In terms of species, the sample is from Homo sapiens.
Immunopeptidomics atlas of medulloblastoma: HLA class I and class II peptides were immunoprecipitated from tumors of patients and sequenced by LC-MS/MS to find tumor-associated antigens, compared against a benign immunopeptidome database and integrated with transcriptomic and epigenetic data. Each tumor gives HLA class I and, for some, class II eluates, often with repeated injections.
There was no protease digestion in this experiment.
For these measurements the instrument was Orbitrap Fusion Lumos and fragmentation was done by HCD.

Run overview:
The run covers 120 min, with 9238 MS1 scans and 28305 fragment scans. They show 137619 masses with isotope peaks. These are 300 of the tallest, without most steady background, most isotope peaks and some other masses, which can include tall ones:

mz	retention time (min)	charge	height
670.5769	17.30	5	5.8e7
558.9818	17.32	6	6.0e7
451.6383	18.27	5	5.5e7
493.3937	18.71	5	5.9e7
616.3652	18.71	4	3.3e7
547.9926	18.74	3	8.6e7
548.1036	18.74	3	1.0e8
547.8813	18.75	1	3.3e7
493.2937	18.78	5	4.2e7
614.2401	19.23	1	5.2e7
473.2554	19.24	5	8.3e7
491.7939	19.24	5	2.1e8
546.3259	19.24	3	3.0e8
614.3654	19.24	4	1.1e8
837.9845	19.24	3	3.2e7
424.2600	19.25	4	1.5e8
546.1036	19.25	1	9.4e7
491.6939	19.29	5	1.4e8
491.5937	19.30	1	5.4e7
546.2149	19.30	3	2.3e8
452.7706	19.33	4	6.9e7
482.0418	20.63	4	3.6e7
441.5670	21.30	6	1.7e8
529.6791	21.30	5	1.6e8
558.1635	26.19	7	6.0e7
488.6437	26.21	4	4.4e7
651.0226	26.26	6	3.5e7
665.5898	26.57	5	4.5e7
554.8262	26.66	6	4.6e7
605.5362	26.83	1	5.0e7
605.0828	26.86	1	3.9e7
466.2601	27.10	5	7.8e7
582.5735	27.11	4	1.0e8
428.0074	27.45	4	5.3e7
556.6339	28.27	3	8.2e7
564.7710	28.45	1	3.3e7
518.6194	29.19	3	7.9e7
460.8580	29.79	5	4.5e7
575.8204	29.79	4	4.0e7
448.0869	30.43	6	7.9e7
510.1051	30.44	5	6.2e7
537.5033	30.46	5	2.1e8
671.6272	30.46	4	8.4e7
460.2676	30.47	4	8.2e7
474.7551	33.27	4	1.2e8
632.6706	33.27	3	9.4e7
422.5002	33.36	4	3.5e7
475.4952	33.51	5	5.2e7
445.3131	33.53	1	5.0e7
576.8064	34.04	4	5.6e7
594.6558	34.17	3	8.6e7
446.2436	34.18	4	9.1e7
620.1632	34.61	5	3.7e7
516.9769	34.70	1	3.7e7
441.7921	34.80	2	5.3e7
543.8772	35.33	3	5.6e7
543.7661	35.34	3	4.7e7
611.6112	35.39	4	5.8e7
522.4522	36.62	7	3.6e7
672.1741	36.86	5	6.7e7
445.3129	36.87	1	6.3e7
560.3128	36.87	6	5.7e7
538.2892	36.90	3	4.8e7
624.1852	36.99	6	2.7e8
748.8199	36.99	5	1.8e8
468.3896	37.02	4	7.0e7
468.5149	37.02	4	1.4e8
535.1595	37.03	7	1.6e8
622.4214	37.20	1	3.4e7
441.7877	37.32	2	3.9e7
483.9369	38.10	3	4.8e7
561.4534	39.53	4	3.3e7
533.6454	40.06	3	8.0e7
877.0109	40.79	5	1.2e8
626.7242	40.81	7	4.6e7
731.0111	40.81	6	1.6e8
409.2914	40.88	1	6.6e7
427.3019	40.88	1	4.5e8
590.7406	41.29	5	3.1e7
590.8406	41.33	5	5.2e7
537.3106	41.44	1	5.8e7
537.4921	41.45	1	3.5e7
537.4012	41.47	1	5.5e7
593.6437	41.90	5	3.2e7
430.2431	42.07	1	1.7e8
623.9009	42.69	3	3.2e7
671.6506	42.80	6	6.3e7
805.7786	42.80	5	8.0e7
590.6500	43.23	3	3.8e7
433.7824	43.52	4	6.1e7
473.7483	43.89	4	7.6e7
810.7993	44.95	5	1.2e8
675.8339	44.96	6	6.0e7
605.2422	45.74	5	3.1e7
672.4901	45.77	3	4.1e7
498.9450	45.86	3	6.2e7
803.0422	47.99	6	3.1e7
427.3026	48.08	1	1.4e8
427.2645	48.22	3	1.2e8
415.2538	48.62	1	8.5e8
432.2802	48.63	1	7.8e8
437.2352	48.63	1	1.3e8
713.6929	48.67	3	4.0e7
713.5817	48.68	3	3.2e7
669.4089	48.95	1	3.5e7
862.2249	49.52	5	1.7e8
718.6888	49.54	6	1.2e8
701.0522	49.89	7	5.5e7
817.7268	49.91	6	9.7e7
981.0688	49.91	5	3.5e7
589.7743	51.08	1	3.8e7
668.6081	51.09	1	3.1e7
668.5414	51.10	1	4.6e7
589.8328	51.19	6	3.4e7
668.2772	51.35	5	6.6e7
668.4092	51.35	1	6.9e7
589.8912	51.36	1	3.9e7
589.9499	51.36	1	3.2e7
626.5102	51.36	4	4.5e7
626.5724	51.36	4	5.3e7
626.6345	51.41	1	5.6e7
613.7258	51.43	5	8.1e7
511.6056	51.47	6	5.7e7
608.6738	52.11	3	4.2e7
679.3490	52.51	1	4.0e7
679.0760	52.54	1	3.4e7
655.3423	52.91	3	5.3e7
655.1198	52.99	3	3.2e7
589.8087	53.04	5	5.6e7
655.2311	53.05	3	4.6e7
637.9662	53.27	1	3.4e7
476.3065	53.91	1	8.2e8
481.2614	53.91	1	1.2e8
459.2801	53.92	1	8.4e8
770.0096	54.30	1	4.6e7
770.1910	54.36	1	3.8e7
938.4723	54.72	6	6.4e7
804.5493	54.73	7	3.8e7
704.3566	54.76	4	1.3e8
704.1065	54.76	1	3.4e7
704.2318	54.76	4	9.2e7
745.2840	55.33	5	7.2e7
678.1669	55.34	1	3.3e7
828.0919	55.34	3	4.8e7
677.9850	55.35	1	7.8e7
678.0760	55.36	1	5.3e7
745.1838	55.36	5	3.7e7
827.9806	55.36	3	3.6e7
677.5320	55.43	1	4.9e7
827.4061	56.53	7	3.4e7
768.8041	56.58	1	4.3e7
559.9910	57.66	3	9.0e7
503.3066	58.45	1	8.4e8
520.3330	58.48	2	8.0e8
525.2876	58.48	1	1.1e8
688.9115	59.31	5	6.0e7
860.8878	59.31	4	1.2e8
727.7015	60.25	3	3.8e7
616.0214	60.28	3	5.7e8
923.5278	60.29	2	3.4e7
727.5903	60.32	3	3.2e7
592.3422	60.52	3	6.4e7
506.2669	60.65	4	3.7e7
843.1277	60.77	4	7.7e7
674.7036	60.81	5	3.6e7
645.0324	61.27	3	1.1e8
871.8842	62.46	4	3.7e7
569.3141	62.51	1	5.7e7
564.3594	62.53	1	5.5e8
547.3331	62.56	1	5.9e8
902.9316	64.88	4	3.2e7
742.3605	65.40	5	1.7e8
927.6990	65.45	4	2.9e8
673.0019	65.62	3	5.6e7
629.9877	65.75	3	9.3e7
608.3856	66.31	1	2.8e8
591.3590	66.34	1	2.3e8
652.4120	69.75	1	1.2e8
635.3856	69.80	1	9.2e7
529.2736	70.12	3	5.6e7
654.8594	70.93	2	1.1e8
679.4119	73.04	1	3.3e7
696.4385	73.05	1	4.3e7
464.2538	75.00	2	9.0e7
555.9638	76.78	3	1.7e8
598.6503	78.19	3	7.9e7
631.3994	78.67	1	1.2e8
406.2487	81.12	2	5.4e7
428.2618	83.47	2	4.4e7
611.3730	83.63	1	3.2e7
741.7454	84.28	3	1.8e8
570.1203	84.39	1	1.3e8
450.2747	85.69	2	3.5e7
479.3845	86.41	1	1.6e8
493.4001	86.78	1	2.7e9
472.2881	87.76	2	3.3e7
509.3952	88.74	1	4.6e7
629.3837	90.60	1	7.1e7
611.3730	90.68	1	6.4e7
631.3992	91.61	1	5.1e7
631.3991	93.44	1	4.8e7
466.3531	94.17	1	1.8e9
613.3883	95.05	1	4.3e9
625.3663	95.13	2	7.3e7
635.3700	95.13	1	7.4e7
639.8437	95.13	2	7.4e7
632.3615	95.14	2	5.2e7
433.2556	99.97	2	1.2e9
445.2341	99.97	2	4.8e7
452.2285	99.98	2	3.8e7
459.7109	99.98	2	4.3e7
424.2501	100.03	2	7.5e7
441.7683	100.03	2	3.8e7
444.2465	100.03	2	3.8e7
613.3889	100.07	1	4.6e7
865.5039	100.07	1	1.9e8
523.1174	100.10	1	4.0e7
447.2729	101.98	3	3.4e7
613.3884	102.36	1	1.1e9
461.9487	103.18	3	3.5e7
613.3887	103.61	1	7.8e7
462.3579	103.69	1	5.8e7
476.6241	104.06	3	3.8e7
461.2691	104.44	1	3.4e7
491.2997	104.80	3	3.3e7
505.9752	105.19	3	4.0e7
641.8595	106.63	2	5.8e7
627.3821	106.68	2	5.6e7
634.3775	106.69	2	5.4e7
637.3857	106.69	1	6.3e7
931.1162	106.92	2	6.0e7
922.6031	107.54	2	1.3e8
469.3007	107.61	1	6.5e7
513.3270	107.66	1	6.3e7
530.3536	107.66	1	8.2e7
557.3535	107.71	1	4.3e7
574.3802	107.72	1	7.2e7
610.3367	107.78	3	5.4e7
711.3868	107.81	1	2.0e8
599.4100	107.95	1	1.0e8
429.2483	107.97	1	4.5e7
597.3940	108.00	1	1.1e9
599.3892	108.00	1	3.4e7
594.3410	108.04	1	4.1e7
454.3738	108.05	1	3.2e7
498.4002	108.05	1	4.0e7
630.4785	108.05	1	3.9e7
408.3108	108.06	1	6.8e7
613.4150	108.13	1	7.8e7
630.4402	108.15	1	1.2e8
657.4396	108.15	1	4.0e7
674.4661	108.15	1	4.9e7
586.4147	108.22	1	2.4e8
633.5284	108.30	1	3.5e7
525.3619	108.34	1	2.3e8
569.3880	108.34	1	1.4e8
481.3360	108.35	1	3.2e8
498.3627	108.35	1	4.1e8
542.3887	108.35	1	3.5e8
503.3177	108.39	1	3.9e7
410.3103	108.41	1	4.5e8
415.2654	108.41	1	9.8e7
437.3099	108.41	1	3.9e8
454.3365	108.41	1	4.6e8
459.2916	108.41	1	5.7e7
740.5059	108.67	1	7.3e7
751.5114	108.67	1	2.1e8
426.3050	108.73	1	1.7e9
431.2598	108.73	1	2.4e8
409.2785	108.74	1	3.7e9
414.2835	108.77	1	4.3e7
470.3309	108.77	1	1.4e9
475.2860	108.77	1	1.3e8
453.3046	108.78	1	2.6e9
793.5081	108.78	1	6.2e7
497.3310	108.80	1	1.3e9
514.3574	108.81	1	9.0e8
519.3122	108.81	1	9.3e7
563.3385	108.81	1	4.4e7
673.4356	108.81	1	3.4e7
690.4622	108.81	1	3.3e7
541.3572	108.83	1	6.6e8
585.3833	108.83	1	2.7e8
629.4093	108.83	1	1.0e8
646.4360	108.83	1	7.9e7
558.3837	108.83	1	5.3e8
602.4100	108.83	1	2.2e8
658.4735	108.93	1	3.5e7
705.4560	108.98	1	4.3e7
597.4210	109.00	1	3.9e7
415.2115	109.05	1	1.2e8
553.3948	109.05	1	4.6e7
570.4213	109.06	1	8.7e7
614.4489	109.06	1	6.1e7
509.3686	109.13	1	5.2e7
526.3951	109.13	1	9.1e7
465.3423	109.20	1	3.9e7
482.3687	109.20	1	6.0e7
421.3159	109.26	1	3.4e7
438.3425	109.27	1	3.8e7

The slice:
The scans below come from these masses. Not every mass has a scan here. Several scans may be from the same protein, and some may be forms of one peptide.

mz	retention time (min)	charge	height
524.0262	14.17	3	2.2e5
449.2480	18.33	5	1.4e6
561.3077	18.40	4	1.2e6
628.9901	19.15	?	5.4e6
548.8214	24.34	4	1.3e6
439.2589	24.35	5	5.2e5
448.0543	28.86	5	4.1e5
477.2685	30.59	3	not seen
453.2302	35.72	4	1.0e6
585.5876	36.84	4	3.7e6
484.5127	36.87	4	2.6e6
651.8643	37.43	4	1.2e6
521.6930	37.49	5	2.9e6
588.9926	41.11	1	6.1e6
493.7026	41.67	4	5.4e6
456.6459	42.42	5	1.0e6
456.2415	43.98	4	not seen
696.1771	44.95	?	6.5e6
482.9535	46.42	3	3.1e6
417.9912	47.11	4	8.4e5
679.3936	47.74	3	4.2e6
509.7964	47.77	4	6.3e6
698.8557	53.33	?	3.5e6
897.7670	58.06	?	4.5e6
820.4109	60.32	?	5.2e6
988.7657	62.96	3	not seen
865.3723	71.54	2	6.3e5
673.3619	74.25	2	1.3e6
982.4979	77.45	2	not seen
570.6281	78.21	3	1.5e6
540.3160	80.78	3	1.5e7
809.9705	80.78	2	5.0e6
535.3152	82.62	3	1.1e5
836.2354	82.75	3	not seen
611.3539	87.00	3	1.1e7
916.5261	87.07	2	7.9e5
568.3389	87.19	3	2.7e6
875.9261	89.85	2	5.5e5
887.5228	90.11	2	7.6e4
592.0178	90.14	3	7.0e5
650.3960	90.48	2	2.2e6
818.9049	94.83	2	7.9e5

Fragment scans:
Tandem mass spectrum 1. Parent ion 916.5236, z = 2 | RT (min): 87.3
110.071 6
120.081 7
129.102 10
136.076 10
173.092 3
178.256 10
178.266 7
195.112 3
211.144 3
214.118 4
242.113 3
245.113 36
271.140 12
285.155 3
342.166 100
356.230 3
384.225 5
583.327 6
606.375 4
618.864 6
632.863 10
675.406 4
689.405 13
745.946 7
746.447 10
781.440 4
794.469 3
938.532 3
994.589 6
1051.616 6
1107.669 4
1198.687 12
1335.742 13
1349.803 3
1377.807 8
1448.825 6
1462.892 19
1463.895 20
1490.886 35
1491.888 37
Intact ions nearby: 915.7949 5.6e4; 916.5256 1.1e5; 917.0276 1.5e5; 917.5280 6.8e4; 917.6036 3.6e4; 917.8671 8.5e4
Peptide call: VNGILHFIDRVLLPPE
Confidence in the match: 99%
From: Stabilin-1 (STAB1, Q9NY15)
Fragment annotation:
245.113 → y2
342.166 → y3
938.532 → y8
1051.616 → y9
1198.687 → y10
1335.742 → y11
1448.825 → y12
214.118 → b2
271.140 → b3
384.225 → b4
781.440 → b7
583.327 → b10^2
632.863 → b11^2
1377.807 → b12
689.405 → b12^2
1490.886 → b13
745.946 → b13^2
794.469 → b14^2
356.230 → a4
1349.803 → a12
1462.892 → a13
195.112 → int. PP
211.144 → int. LP
285.155 → int. NGI
110.071 → immonium H
120.081 → immonium F
746.447 → b13^2 iso1
1463.895 → a13 iso1
1491.888 → b13 iso1

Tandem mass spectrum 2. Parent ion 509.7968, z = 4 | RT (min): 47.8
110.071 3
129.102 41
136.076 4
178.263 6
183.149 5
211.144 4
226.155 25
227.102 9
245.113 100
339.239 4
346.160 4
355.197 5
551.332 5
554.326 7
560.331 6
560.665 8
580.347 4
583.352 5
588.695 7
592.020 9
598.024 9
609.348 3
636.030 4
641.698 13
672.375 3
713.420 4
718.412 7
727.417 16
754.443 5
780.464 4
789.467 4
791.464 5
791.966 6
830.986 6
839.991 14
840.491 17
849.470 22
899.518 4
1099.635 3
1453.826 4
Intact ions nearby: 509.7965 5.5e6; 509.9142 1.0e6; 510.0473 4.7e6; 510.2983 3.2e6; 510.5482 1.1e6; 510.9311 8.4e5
Peptide call: LPKPEKSLAKVEKELTPE
Confidence in the match: 90%
From: Antithrombin-III (SERPINC1, P01008)
Fragment annotation:
245.113 → y2
346.160 → y3
672.375 → y12^2
849.470 → y15^2
609.348 → y16^3
641.698 → y17^3
211.144 → b2
339.239 → b3
780.464 → b7
789.467 → b14^2
598.024 → b16^3
227.102 → y2-H2O
1453.826 → y13-H2O
727.417 → y13-H2O^2
183.149 → a2
226.155 → int. PK
355.197 → int. KPE
580.347 → int. PKPEK

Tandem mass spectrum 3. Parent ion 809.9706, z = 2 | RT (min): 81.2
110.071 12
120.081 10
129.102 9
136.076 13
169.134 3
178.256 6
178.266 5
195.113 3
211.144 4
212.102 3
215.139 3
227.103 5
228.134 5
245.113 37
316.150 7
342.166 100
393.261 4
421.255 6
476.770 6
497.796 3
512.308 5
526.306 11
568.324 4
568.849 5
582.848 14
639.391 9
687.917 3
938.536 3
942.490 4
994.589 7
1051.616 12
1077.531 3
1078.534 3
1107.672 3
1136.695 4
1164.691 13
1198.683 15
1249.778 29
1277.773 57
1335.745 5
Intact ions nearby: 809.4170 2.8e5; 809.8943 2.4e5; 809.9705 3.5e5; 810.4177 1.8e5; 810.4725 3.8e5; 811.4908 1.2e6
Relative to scan 1, this peptide measures about 213.11 Da lighter. Recurring here: scan 1's y2, y3, y8, y10 and y11. Moved by the same mass, divided by the ion's charge: scan 1's b7 to 568.324 (b5 here), b10^2 to 476.770 (b8^2 here), b11^2 to 526.306 (b9^2 here), b12 to 1164.691 (b10 here), b12^2 to 582.848 (b10^2 here).
Peptide call: GILHFIDRVLLPPE
Confidence in the match: 99%
From: Stabilin-1 (STAB1, Q9NY15)
Fragment annotation:
245.113 → y2
342.166 → y3
938.536 → y8
1198.683 → y10
1335.745 → y11
421.255 → b4
568.324 → b5
476.770 → b8^2
526.306 → b9^2
1164.691 → b10
582.848 → b10^2
1277.773 → b11
639.391 → b11^2
687.917 → b12^2
227.103 → y2-H2O
393.261 → a4
1136.695 → a10
1249.778 → a11
195.113 → int. PP
211.144 → int. LP
110.071 → immonium H
120.081 → immonium F

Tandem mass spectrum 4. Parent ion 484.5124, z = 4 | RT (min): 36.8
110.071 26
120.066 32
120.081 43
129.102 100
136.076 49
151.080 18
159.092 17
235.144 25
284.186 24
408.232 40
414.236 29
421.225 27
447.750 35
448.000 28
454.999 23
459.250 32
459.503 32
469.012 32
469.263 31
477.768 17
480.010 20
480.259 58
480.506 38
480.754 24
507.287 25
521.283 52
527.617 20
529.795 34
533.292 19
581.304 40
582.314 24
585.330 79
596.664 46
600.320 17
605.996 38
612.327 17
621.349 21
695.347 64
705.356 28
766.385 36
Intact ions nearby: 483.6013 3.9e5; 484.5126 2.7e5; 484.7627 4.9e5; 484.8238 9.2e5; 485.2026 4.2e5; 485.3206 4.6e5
Peptide call: NRRVWELSKANSRFAT
Confidence in the match: 99%
From: Antithrombin-III (SERPINC1, P01008)
Fragment annotation:
120.066 → y1
581.304 → y5
695.347 → y6
766.385 → y7
612.327 → y11^2
705.356 → y12^2
421.225 → b6^2
477.768 → b7^2
521.283 → b8^2
585.330 → b9^2
414.236 → b10^3
533.292 → b13^3
582.314 → b14^3
605.996 → b15^3
480.010 → precursor-H2O^4
480.259 → precursor-NH3^4
120.081 → immonium F
159.092 → immonium W
480.506 → precursor-NH3^4 iso1
480.754 → precursor-NH3^4 iso2

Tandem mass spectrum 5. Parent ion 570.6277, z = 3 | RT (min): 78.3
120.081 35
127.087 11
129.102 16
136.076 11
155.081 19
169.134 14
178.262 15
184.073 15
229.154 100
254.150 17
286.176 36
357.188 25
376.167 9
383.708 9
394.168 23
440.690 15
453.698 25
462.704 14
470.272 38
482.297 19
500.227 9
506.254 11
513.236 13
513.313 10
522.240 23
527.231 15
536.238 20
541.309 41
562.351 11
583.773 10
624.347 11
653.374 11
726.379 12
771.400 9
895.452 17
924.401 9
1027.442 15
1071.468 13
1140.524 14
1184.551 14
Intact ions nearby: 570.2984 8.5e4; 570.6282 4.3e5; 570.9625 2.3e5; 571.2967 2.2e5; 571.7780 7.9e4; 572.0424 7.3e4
Peptide call: no peptide assigned

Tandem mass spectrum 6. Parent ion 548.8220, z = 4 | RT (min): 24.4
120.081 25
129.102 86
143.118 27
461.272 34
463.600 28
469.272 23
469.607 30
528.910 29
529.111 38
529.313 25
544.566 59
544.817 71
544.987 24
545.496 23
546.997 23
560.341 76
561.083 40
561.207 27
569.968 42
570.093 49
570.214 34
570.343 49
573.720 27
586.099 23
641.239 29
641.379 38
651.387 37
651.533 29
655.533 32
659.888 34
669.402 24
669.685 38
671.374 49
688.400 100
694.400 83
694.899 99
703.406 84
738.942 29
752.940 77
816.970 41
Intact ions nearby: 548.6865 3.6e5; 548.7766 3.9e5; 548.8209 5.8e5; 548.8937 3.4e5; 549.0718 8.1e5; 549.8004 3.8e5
Peptide call: KKKRGSYRGGSISVQVNSIK
Confidence in the match: 90%
From: Nucleolar and coiled-body phosphoprotein 1 (NOLC1, Q14978)
Fragment annotation:
461.272 → y4
560.341 → y5
688.400 → y6
129.102 → b2^2
659.888 → b12^2
703.406 → b13^2
469.272 → b13^3
752.940 → b14^2
816.970 → b15^2
544.987 → b15^3
671.374 → y6-NH3
694.400 → b13-H2O^2
694.899 → b13-NH3^2
544.566 → precursor-NH3^4
469.607 → b13^3 iso1
544.817 → precursor-NH3^4 iso1

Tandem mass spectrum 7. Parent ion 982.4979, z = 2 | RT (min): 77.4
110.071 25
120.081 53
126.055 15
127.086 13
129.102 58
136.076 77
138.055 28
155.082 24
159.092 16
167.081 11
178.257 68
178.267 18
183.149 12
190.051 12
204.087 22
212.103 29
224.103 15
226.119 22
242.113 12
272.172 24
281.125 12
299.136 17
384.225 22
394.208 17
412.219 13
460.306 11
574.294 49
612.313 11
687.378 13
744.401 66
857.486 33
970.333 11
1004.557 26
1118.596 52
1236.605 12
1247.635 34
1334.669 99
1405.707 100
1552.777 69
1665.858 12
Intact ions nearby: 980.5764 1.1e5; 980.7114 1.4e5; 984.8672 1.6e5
Peptide call: GPGSLFASENFLGISSQPR
Confidence in the match: 99%
From: Zinc finger CCCH domain-containing protein 7A (ZC3H7A, Q8IWR0)
Fragment annotation:
272.172 → y2
574.294 → y5
687.378 → y6
744.401 → y7
857.486 → y8
1004.557 → y9
1118.596 → y10
1247.635 → y11
1334.669 → y12
1405.707 → y13
1552.777 → y14
1665.858 → y15
155.082 → b2
212.103 → b3
299.136 → b4
412.219 → b5
281.125 → b4-H2O
394.208 → b5-H2O
612.313 → b7-H2O
127.086 → a2
384.225 → a5
224.103 → int. PGS-H2O
226.119 → int. QP
242.113 → int. PGS
120.081 → immonium F

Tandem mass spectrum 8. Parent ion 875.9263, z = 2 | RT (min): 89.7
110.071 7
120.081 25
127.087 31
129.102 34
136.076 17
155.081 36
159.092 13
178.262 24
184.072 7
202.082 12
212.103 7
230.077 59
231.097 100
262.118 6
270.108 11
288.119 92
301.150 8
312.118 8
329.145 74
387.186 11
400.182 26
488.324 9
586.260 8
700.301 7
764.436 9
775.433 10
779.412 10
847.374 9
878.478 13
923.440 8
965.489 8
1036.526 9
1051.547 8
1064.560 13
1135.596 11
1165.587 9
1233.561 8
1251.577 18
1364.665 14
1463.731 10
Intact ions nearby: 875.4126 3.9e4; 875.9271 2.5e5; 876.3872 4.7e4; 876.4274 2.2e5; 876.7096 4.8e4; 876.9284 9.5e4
Peptide call: NDVAWNFEKFLVGPD
Confidence in the match: 99%
From: Glutathione peroxidase 1 (GPX1, P07203)
Fragment annotation:
231.097 → y2
288.119 → y3
387.186 → y4
775.433 → y7
1051.547 → y9
1165.587 → y10
230.077 → b2
329.145 → b3
400.182 → b4
586.260 → b5
700.301 → b6
847.374 → b7
1251.577 → b10
1364.665 → b11
1463.731 → b12
270.108 → y3-H2O
312.118 → b3-NH3
1233.561 → b10-H2O
202.082 → a2
301.150 → a3
127.087 → int. GP-CO
155.081 → int. GP
262.118 → int. NF
488.324 → int. KFLV
120.081 → immonium F
159.092 → immonium W

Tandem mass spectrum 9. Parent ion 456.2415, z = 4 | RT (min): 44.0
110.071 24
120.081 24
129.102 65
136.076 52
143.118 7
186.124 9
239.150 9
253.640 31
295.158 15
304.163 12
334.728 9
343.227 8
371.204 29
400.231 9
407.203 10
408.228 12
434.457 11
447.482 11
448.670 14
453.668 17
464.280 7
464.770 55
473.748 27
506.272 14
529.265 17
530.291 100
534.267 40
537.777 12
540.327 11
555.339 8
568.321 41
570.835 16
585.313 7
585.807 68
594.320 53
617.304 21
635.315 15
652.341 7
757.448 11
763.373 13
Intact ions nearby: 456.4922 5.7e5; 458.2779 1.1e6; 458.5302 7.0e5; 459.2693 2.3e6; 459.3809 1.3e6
Peptide call: VRDYTQMNELQRRL
Confidence in the match: 90%
From: Glutathione peroxidase 1 (GPX1, P07203)
Fragment annotation:
343.227 → y5^2
464.770 → y7^2
530.291 → y8^2
594.320 → y9^2
371.204 → b3
534.267 → b4
635.315 → b5
763.373 → b6
555.339 → y4-NH3
585.313 → y9-H2O^2
585.807 → y9-NH3^2
239.150 → b2-NH3
120.081 → b2-NH3^2
617.304 → b5-H2O
506.272 → a4
136.076 → immonium Y

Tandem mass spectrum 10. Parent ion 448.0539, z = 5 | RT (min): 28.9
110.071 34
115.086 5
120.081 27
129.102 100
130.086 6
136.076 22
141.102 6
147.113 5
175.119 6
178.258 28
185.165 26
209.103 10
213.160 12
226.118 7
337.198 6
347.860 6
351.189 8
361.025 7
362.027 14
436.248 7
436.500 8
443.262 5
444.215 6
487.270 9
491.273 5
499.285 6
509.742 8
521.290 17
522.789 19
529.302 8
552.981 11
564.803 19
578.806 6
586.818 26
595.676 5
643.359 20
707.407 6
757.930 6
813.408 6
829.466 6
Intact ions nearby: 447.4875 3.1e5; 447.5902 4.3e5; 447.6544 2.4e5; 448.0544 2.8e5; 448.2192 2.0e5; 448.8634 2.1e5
Peptide call: DKAHKAATKIQASFRGHITR
Confidence in the match: 99%
From: Neuromodulin (GAP43, P17677)
Fragment annotation:
175.119 → y1
487.270 → y8^2
522.789 → y9^2
586.818 → y10^2
643.359 → y11^2
707.407 → y12^2
757.930 → y13^2
529.302 → y14^3
552.981 → y15^3
595.676 → y16^3
226.118 → b2-H2O
337.198 → int. KAH
351.189 → int. RGH
110.071 → immonium H
120.081 → immonium F

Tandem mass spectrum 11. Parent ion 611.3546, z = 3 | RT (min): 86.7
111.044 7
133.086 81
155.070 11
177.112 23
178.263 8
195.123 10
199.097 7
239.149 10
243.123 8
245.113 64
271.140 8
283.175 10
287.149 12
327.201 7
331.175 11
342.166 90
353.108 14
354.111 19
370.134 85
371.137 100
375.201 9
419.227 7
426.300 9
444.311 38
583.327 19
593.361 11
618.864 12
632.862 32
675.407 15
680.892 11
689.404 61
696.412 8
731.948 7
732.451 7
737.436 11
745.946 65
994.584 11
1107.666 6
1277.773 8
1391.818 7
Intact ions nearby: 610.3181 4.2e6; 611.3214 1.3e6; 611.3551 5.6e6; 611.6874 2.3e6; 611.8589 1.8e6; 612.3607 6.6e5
The same neutral mass as scan 1, in a different charge state. Recurring here: scan 1's b3, b10^2, b11^2, b12^2, b13^2, y2 and y3.
Peptide call: VNGILHFIDRVLLPPE
Confidence in the match: 90%
From: Stabilin-1 (STAB1, Q9NY15)
Fragment annotation:
245.113 → y2
342.166 → y3
271.140 → b3
583.327 → b10^2
632.862 → b11^2
689.404 → b12^2
745.946 → b13^2
680.892 → b12-NH3^2
737.436 → b13-NH3^2

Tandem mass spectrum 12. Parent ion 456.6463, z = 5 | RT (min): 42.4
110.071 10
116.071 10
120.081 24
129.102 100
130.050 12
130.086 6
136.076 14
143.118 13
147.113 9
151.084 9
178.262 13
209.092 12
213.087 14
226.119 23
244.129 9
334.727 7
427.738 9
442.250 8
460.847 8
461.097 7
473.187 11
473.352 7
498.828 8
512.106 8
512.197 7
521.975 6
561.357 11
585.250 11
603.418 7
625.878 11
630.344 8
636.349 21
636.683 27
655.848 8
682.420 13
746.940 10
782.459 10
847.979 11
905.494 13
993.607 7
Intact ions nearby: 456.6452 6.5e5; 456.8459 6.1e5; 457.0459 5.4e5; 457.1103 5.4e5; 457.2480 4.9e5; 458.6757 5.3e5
Peptide call: (+42.01)-SDKPDMAEIEKFDKSKLKK
Confidence in the match: 99%
From: Thymosin beta-4 (TMSB4X, P62328)
Fragment annotation:
147.113 → y1
603.418 → y5
993.607 → y8
561.357 → y9^2
625.878 → y10^2
682.420 → y11^2
746.940 → y12^2
782.459 → y13^2
521.975 → y13^3
847.979 → y14^2
905.494 → y15^2
636.349 → y16^3
130.050 → b1
585.250 → b5
129.102 → y1-H2O
130.086 → y1-NH3
120.081 → immonium F
636.683 → y16^3 iso1

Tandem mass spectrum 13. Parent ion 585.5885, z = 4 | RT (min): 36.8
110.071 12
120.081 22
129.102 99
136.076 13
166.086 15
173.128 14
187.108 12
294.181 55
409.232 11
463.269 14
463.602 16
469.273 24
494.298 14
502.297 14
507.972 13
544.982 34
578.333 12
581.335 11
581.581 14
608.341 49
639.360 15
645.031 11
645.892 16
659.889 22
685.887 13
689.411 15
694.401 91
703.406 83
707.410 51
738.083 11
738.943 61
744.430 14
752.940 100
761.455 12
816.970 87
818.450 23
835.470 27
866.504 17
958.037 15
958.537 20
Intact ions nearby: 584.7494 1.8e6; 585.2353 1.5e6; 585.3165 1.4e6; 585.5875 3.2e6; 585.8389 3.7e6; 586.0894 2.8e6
Relative to scan 6, this peptide measures about 147.07 Da heavier. Recurring here: that scan's b2^2, b12^2, b13^2, b13^3, b14^2, b15^2 and b15^3. Shifted by that mass: that scan's y4 to 608.341 (y5 here), y5 to 707.410 (y6 here), y6 to 835.470 (y7 here).
Peptide call: KKKRGSYRGGSISVQVNSIKF
Confidence in the match: 99%
From: Nucleolar and coiled-body phosphoprotein 1 (NOLC1, Q14978)
Fragment annotation:
166.086 → y1
294.181 → y2
494.298 → y4
608.341 → y5
707.410 → y6
835.470 → y7
129.102 → b2^2
659.889 → b12^2
703.406 → b13^2
469.273 → b13^3
752.940 → b14^2
502.297 → b14^3
816.970 → b15^2
544.982 → b15^3
866.504 → b16^2
645.031 → b18^3
818.450 → y7-NH3
409.232 → y7-H2O^2
694.401 → b13-H2O^2
744.430 → b14-NH3^2
958.037 → b18-H2O^2
958.537 → b18-NH3^2
581.335 → precursor-NH3^4
187.108 → int. SV
120.081 → immonium F
136.076 → immonium Y
581.581 → precursor-NH3^4 iso1

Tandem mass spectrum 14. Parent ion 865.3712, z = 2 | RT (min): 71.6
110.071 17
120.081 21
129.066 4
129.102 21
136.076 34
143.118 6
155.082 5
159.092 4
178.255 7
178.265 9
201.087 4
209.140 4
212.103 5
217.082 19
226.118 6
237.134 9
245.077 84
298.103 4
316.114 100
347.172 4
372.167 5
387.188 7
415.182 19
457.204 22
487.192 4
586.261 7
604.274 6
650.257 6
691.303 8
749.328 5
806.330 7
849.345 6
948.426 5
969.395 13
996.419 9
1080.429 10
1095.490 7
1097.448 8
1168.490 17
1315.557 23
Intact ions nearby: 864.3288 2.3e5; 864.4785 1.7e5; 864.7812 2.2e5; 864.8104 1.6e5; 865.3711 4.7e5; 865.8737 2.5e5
Peptide call: DEAVFAQYDSFHVDS
Confidence in the match: 99%
From: Tenascin-X (TNXB, P22105)
Fragment annotation:
457.204 → y4
604.274 → y5
691.303 → y6
806.330 → y7
969.395 → y8
1097.448 → y9
1168.490 → y10
1315.557 → y11
245.077 → b2
316.114 → b3
415.182 → b4
586.261 → y5-H2O
1080.429 → y9-NH3
298.103 → b3-H2O
217.082 → a2
387.188 → a4
201.087 → int. EA
209.140 → int. HV-CO
237.134 → int. HV
347.172 → int. FAQ
372.167 → int. SFH
487.192 → int. DSFH
110.071 → immonium H
120.081 → immonium F
136.076 → immonium Y

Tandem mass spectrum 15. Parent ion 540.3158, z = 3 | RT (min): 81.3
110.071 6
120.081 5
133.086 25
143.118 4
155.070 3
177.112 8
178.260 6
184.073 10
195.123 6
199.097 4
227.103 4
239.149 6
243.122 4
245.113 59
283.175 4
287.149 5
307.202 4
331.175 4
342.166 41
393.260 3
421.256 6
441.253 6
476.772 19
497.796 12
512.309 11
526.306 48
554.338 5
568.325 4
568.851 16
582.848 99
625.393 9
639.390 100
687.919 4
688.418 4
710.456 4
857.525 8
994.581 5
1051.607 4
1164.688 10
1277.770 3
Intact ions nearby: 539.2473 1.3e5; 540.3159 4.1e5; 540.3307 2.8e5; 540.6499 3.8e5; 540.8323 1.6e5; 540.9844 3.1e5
The same neutral mass as scan 3, in a different charge state and at about the same time. Shared peaks include that scan's b9^2, b10, b10^2, b11, b11^2, b12^2, y2 and y3.
Peptide call: GILHFIDRVLLPPE
Confidence in the match: 99%
From: Stabilin-1 (STAB1, Q9NY15)
Fragment annotation:
245.113 → y2
342.166 → y3
421.256 → b4
568.325 → b5
476.772 → b8^2
1051.607 → b9
526.306 → b9^2
1164.688 → b10
582.848 → b10^2
1277.770 → b11
639.390 → b11^2
687.919 → b12^2
227.103 → y2-H2O
143.118 → a2
393.260 → a4
110.071 → immonium H
120.081 → immonium F
688.418 → b12^2 iso1

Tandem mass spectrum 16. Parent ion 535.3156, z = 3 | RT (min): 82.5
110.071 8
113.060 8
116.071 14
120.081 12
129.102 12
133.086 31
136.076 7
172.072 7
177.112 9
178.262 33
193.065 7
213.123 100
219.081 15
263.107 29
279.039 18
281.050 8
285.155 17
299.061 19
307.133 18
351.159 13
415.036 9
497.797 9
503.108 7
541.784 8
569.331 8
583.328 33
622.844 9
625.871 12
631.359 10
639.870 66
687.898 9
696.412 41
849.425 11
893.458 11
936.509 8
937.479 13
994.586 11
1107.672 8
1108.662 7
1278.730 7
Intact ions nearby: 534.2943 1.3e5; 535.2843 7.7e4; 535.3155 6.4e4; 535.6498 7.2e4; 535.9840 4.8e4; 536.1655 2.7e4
Peptide call: NGILHFIDRVLLPP
Confidence in the match: 90%
From: Stabilin-1 (STAB1, Q9NY15)
Fragment annotation:
116.071 → y1
213.123 → y2
172.072 → b2
285.155 → b3
583.328 → b10^2
1278.730 → b11
639.870 → b11^2
696.412 → b12^2
893.458 → b8-NH3
631.359 → b11-NH3^2
687.898 → b12-NH3^2
110.071 → immonium H
120.081 → immonium F

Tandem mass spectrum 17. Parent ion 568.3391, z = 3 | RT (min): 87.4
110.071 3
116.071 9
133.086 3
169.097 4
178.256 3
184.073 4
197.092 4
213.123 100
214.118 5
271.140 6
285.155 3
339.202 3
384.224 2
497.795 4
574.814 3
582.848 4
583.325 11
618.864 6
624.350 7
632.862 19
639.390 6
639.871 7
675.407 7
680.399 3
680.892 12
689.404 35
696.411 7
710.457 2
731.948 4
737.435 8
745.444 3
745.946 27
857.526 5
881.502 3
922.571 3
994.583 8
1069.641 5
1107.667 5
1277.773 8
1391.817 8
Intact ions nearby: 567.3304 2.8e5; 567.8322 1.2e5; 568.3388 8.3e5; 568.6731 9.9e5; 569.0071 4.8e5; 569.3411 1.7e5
Relative to scan 16, the neutral mass is about 99.07 Da heavier. Recurring here: scan 16's y1 and y2. Moved by the same mass, divided by the ion's charge: that scan's b2 to 271.140 (b3 here), b3 to 384.224 (b4 here), b10^2 to 632.862 (b11^2 here), b11^2 to 689.404 (b12^2 here), b12^2 to 745.946 (b13^2 here).
Peptide call: VNGILHFIDRVLLPP
Confidence in the match: 99%
From: Stabilin-1 (STAB1, Q9NY15)
Fragment annotation:
116.071 → y1
213.123 → y2
922.571 → y8
1069.641 → y9
745.444 → y13^2
214.118 → b2
271.140 → b3
384.224 → b4
583.325 → b10^2
632.862 → b11^2
689.404 → b12^2
745.946 → b13^2
197.092 → b2-NH3
574.814 → b10-NH3^2
624.350 → b11-NH3^2
680.399 → b12-H2O^2
680.892 → b12-NH3^2
737.435 → b13-NH3^2
285.155 → int. NGI
110.071 → immonium H

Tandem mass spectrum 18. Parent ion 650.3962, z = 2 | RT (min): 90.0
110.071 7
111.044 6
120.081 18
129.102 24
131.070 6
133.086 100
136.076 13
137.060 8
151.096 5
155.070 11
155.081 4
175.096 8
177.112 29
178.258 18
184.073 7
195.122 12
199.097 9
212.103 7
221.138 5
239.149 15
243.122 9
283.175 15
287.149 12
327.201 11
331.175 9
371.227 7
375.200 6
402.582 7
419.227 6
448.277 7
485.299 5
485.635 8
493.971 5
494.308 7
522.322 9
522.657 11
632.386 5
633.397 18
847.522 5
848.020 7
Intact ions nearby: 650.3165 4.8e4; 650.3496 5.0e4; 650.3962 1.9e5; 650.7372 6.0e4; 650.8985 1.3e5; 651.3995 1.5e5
Peptide call: unidentified

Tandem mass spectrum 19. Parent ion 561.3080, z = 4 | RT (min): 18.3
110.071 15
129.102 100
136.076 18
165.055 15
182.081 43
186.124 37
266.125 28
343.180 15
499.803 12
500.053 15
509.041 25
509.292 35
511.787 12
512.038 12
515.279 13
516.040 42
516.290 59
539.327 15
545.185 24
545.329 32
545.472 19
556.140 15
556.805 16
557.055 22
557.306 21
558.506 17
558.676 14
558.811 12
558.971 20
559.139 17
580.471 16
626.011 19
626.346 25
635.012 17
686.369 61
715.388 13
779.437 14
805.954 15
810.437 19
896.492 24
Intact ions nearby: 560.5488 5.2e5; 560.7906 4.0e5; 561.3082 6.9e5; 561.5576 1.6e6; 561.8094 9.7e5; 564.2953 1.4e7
Peptide call: GKHQPHKVTQYKKGKDSLY
Confidence in the match: 90%
From: Large ribosomal subunit protein eL42 (RPL36A, P83881) (or a close relative)
Fragment annotation:
182.081 → y1
810.437 → y7
715.388 → y12^2
779.437 → y13^2
896.492 → y15^2
686.369 → y17^3
186.124 → b2
343.180 → b6^2
556.805 → precursor-H2O^4
557.055 → precursor-NH3^4
110.071 → immonium H
136.076 → immonium Y
557.306 → precursor-NH3^4 iso1

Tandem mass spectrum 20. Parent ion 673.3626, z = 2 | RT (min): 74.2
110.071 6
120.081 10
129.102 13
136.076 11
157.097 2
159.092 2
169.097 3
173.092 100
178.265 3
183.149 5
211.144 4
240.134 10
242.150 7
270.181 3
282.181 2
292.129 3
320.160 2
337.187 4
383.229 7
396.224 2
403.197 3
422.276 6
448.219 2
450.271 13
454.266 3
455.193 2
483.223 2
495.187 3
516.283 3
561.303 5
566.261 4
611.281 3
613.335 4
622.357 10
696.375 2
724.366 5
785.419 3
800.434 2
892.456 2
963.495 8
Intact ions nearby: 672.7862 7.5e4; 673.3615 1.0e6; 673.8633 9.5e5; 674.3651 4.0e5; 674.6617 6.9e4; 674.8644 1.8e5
Peptide call: GVIQYYPAAPLPG
Confidence in the match: 99%
From: Galactokinase (GALK1, P51570)
Fragment annotation:
173.092 → y2
383.229 → y4
454.266 → y5
622.357 → y7
785.419 → y8
157.097 → b2
270.181 → b3
561.303 → b5
724.366 → b6
892.456 → b8
963.495 → b9
129.102 → a2
696.375 → a6
169.097 → int. PA
183.149 → int. PL-CO
211.144 → int. PL
240.134 → int. PAA
242.150 → int. IQ
282.181 → int. APL
292.129 → int. QY
337.187 → int. PAAP
403.197 → int. YPAA
450.271 → int. PAAPL
455.193 → int. QYY
136.076 → immonium Y

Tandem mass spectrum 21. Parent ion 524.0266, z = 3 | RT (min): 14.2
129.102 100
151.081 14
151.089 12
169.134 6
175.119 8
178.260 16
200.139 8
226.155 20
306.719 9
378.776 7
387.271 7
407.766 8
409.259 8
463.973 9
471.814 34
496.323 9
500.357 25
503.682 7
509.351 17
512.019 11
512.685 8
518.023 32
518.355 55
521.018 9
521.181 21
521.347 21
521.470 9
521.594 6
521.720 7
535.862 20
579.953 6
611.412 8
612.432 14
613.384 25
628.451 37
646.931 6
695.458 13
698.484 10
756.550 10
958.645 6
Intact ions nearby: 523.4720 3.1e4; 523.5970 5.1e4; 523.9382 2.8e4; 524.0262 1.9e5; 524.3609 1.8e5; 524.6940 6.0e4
Peptide call: RKKAKTTKKIVLR
Confidence in the match: 99%
From: Large ribosomal subunit protein eL42 (RPL36A, P83881) (or a close relative)
Fragment annotation:
175.119 → y1
387.271 → y3
500.357 → y4
628.451 → y5
756.550 → y6
378.776 → y6^2
958.645 → y8
612.432 → b5
306.719 → b5^2
407.766 → b7^2
471.814 → b8^2
535.862 → b9^2
698.484 → b12^2
518.023 → precursor-H2O^3
518.355 → precursor-NH3^3
200.139 → int. KA

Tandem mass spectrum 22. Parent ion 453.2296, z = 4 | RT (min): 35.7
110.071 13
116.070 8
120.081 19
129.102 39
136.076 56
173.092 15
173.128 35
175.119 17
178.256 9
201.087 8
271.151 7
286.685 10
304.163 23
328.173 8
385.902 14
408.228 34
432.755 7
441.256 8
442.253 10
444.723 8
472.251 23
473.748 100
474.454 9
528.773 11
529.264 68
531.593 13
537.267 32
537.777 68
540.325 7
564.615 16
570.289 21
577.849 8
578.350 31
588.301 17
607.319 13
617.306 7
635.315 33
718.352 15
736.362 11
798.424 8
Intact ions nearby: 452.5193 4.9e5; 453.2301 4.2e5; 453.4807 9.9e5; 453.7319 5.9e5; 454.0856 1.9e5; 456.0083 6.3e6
Peptide call: TVRDYTQMNELQRR
Confidence in the match: 99%
From: Glutathione peroxidase 1 (GPX1, P07203)
Fragment annotation:
175.119 → y1
286.685 → y4^2
408.228 → y6^2
473.748 → y7^2
537.777 → y8^2
588.301 → y9^2
537.267 → y12^3
570.289 → y13^3
472.251 → b4
635.315 → b5
736.362 → b6
442.253 → y3-NH3
798.424 → y6-NH3
528.773 → y8-H2O^2
529.264 → y8-NH3^2
617.306 → b5-H2O
718.352 → b6-H2O
173.128 → a2
607.319 → a5
136.076 → immonium Y

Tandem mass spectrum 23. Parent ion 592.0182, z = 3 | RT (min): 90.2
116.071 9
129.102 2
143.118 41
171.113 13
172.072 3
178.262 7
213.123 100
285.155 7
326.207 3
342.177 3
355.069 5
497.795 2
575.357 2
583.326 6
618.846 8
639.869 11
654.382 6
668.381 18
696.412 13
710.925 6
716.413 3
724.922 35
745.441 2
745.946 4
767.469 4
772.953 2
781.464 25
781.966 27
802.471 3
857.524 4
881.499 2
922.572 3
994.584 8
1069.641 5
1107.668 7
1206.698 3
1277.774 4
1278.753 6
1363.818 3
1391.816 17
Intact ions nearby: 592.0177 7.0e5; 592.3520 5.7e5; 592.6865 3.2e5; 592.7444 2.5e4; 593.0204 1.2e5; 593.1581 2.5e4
Against scan 17, this peptide measures about 71.04 Da heavier. Shared peaks include that scan's y1, y2, y8, y9 and y13^2. Moved by the same mass, divided by the ion's charge: that scan's b2 to 285.155 (b3 here), b3 to 342.177 (b4 here), b10^2 to 618.846 (b11^2 here), b11^2 to 668.381 (b12^2 here), b12^2 to 724.922 (b13^2 here).
Peptide call: AVNGILHFIDRVLLPP
Confidence in the match: 99%
From: Stabilin-1 (STAB1, Q9NY15)
Fragment annotation:
116.071 → y1
213.123 → y2
326.207 → y3
922.572 → y8
1069.641 → y9
1206.698 → y10
745.441 → y13^2
802.471 → y14^2
171.113 → b2
285.155 → b3
342.177 → b4
618.846 → b11^2
668.381 → b12^2
724.922 → b13^2
781.464 → b14^2
716.413 → b13-NH3^2
772.953 → b14-NH3^2
143.118 → a2
172.072 → int. NG
745.946 → y13^2 iso1
781.966 → b14^2 iso1

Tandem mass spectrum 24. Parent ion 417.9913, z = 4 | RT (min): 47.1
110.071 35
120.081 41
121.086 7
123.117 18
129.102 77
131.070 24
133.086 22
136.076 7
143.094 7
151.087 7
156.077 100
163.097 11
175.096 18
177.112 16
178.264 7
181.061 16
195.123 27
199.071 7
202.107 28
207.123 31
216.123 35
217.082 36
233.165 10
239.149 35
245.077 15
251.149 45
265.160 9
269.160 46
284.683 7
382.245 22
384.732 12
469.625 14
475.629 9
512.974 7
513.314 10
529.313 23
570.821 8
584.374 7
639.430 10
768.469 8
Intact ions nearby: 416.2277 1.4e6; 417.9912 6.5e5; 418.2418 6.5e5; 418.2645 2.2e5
Peptide call: DEEKVRIAAKFIIH
Confidence in the match: 90%
From: F-actin-capping protein subunit alpha-2 (CAPZA2, P47755)
Fragment annotation:
156.077 → y1
269.160 → y2
382.245 → y3
529.313 → y4
265.160 → y4^2
584.374 → y10^2
475.629 → y12^3
245.077 → b2
570.821 → b10^2
251.149 → y2-H2O
217.082 → a2
513.314 → int. EKVR
110.071 → immonium H
120.081 → immonium F
121.086 → immonium F iso1

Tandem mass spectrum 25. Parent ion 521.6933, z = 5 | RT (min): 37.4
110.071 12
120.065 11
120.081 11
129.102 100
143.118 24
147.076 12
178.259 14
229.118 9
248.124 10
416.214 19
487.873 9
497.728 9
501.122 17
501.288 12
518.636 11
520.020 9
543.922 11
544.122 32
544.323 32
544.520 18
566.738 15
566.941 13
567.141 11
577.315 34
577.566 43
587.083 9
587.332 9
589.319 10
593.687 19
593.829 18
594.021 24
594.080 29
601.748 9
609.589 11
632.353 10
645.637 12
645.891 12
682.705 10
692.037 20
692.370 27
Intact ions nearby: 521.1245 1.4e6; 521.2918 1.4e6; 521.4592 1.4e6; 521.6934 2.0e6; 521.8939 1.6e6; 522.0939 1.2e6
Peptide call: GIKPEDKAHKAATKIQASFRGHIT
Confidence in the match: 60%
From: Neuromodulin (GAP43, P17677), if the peptide is right
Fragment annotation:
120.065 → y1
143.118 → a2
110.071 → immonium H
120.081 → immonium F

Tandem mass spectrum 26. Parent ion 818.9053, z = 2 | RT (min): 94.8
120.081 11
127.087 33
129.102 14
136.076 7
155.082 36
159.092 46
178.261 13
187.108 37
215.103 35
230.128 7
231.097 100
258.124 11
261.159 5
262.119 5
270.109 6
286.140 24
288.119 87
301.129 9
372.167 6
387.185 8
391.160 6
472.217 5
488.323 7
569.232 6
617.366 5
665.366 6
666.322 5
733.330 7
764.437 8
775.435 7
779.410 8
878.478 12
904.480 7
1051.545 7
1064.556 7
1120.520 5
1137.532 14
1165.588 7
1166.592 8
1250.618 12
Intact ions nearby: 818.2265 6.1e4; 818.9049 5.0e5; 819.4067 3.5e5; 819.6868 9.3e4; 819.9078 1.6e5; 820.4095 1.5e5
Compared with scan 8, the neutral mass is about 114.04 Da lighter. Shared peaks include scan 8's y2, y3, y4, y7, y9 and y10. Shifted by that mass: scan 8's b3 to 215.103 (b2 here), b4 to 286.140 (b3 here), b5 to 472.217 (b4 here), b7 to 733.330 (b6 here), b10 to 1137.532 (b9 here).
Peptide call: DVAWNFEKFLVGPD
Confidence in the match: 99%
From: Glutathione peroxidase 1 (GPX1, P07203)
Fragment annotation:
231.097 → y2
288.119 → y3
387.185 → y4
775.435 → y7
904.480 → y8
1051.545 → y9
1165.588 → y10
215.103 → b2
286.140 → b3
472.217 → b4
733.330 → b6
1137.532 → b9
1250.618 → b10
270.109 → y3-H2O
569.232 → b5-NH3
187.108 → a2
127.087 → int. GP-CO
155.082 → int. GP
230.128 → int. AW-CO
258.124 → int. AW
261.159 → int. FL
262.119 → int. NF
301.129 → int. WN
372.167 → int. AWN
391.160 → int. NFE
488.323 → int. KFLV
120.081 → immonium F
159.092 → immonium W
1166.592 → y10 iso1

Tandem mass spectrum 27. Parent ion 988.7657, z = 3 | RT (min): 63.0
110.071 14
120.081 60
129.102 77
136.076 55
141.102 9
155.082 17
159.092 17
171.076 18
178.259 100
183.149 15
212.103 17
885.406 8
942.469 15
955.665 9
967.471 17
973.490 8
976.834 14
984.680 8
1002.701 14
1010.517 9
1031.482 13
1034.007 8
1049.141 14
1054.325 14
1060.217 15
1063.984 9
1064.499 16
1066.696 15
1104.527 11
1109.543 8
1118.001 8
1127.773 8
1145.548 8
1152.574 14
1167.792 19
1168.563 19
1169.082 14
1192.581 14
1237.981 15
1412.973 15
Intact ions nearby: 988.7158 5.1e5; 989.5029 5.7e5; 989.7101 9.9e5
Peptide call: unidentified

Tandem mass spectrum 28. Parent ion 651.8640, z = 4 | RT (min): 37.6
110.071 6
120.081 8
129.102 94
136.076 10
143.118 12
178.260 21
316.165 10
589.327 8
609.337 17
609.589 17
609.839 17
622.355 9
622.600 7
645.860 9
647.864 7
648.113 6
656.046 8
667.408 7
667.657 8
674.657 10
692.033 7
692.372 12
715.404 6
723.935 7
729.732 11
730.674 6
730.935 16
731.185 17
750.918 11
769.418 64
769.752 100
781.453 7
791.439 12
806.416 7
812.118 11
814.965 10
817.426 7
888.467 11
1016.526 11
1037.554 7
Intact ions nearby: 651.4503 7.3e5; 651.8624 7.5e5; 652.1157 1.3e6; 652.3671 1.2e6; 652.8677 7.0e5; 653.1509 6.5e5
Peptide call: GIKPEDKAHKAATKIQASFRGHIT
Confidence in the match: 90%
From: Neuromodulin (GAP43, P17677)
Fragment annotation:
817.426 → y7
888.467 → y8
1016.526 → y9
715.404 → y13^2
750.918 → y14^2
814.965 → y15^2
589.327 → y16^3
769.418 → y21^3
812.118 → y22^3
609.337 → y22^4
791.439 → b22^3
143.118 → a2
110.071 → immonium H
120.081 → immonium F
609.589 → y22^4 iso1
609.839 → y22^4 iso2
769.752 → y21^3 iso1

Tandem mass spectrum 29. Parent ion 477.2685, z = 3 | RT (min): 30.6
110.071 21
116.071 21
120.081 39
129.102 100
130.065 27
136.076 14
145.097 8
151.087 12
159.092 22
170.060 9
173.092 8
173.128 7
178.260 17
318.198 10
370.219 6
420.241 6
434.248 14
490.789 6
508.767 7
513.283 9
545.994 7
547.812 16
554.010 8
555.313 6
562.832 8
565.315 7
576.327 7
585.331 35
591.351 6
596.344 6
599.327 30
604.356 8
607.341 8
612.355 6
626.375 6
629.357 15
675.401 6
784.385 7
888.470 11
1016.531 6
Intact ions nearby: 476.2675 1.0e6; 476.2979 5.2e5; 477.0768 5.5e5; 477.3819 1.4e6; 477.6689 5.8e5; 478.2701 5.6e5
Peptide call: ATKIQASFRGHIT
Confidence in the match: 90%
From: Neuromodulin (GAP43, P17677)
Fragment annotation:
888.470 → y8
1016.531 → y9
508.767 → y9^2
565.315 → y10^2
629.357 → y11^2
173.092 → b2
599.327 → b11^2
596.344 → b6-NH3
145.097 → a2
110.071 → immonium H
120.081 → immonium F

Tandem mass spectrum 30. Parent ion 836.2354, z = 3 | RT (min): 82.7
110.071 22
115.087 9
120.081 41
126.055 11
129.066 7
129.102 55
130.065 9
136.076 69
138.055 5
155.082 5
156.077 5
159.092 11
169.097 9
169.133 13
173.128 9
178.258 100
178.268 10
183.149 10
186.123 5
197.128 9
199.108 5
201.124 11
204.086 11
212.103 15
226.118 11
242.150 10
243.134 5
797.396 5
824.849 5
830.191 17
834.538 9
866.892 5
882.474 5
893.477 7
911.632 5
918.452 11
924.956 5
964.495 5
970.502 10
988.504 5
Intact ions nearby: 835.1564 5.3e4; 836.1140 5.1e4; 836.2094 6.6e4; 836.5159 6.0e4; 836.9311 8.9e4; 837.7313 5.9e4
Peptide call: no peptide assigned

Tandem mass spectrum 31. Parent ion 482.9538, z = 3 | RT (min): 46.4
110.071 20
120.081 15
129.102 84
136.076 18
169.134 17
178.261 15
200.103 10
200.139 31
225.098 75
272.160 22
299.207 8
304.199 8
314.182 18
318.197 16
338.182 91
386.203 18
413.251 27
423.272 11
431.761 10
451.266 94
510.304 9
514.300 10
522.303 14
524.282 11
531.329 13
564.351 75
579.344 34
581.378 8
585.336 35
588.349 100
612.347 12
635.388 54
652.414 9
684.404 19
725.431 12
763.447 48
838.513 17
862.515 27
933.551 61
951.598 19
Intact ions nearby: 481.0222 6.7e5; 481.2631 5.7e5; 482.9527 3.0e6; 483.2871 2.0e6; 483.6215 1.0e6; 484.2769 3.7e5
Peptide call: SHLIIAQVAKNPVG
Confidence in the match: 99%
From: Biotinidase (BTD, P43251)
Fragment annotation:
272.160 → y3
386.203 → y4
514.300 → y5
585.336 → y6
684.404 → y7
225.098 → b2
338.182 → b3
451.266 → b4
564.351 → b5
635.388 → b6
318.197 → b6^2
763.447 → b7
862.515 → b8
431.761 → b8^2
933.551 → b9
531.329 → b10^2
588.349 → b11^2
579.344 → b11-H2O^2
423.272 → a4
200.103 → int. AQ
200.139 → int. AK
299.207 → int. VAK
314.182 → int. AKN
413.251 → int. VAKN
110.071 → immonium H

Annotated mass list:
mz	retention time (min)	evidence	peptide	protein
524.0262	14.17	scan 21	RKKAKTTKKIVLR	RPL36A (or a close relative)
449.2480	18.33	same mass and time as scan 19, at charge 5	GKHQPHKVTQYKKGKDSLY	RPL36A (or a close relative)
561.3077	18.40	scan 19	GKHQPHKVTQYKKGKDSLY	RPL36A (or a close relative)
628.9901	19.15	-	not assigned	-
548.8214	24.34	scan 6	KKKRGSYRGGSISVQVNSIK	NOLC1
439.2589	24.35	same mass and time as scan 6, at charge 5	KKKRGSYRGGSISVQVNSIK	NOLC1
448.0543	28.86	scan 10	DKAHKAATKIQASFRGHITR	GAP43
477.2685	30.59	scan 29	ATKIQASFRGHIT	GAP43
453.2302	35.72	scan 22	TVRDYTQMNELQRR	GPX1
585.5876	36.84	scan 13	KKKRGSYRGGSISVQVNSIKF	NOLC1
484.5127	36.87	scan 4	NRRVWELSKANSRFAT	SERPINC1
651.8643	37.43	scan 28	GIKPEDKAHKAATKIQASFRGHIT	GAP43
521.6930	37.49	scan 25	GIKPEDKAHKAATKIQASFRGHIT (uncertain)	GAP43, if the peptide is right
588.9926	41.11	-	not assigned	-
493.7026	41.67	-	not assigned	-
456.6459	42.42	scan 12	(+42.01)-SDKPDMAEIEKFDKSKLKK	TMSB4X
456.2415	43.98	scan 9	VRDYTQMNELQRRL	GPX1
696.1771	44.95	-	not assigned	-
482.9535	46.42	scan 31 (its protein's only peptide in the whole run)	SHLIIAQVAKNPVG	BTD (rests on one peptide)
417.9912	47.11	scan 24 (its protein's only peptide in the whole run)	DEEKVRIAAKFIIH	CAPZA2 (rests on one peptide)
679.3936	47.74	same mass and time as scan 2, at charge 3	LPKPEKSLAKVEKELTPE	SERPINC1
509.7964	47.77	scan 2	LPKPEKSLAKVEKELTPE	SERPINC1
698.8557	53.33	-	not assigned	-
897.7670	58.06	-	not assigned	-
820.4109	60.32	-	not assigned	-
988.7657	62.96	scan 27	not assigned	-
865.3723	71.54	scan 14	DEAVFAQYDSFHVDS	TNXB
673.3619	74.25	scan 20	GVIQYYPAAPLPG	GALK1
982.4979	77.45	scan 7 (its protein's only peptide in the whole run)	GPGSLFASENFLGISSQPR	ZC3H7A (rests on one peptide)
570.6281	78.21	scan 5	not assigned	-
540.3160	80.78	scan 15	GILHFIDRVLLPPE	STAB1
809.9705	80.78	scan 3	GILHFIDRVLLPPE	STAB1
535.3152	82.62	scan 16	NGILHFIDRVLLPP	STAB1
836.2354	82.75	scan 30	not assigned	-
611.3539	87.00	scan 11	VNGILHFIDRVLLPPE	STAB1
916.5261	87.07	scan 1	VNGILHFIDRVLLPPE	STAB1
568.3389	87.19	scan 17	VNGILHFIDRVLLPP	STAB1
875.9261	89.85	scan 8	NDVAWNFEKFLVGPD	GPX1
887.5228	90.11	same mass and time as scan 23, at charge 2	AVNGILHFIDRVLLPP	STAB1
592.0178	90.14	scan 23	AVNGILHFIDRVLLPP	STAB1
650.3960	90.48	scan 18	not assigned	-
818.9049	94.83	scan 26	DVAWNFEKFLVGPD	GPX1

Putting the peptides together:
- Scans 1, 3, 11, 15, 16, 17 and 23: 5 peptides of Stabilin-1 (STAB1, Q9NY15). These scans cover residues 1696-1712 of its 2570 residues.
- Scans 2 and 4: 2 peptides of Antithrombin-III (SERPINC1, P01008). These scans cover residues 77-92 and 317-334 of its 464 residues.
- Scans 6 and 13: 2 peptides of Nucleolar and coiled-body phosphoprotein 1 (NOLC1, Q14978). These scans cover residues 676-696 of its 699 residues.
- Scans 8, 9, 22 and 26: 4 peptides of Glutathione peroxidase 1 (GPX1, P07203). These scans cover residues 52-66 and 158-172 of its 203 residues.
- Scans 10, 28 and 29: 3 peptides of Neuromodulin (GAP43, P17677). These scans cover residues 24-48 of its 238 residues. Scan 25 may belong here too.
- Scans 19 and 21: 2 peptides of Large ribosomal subunit protein eL42 (RPL36A, P83881). These scans cover residues 16-34 and 57-69 of its 106 residues. Each could also come from a close relative.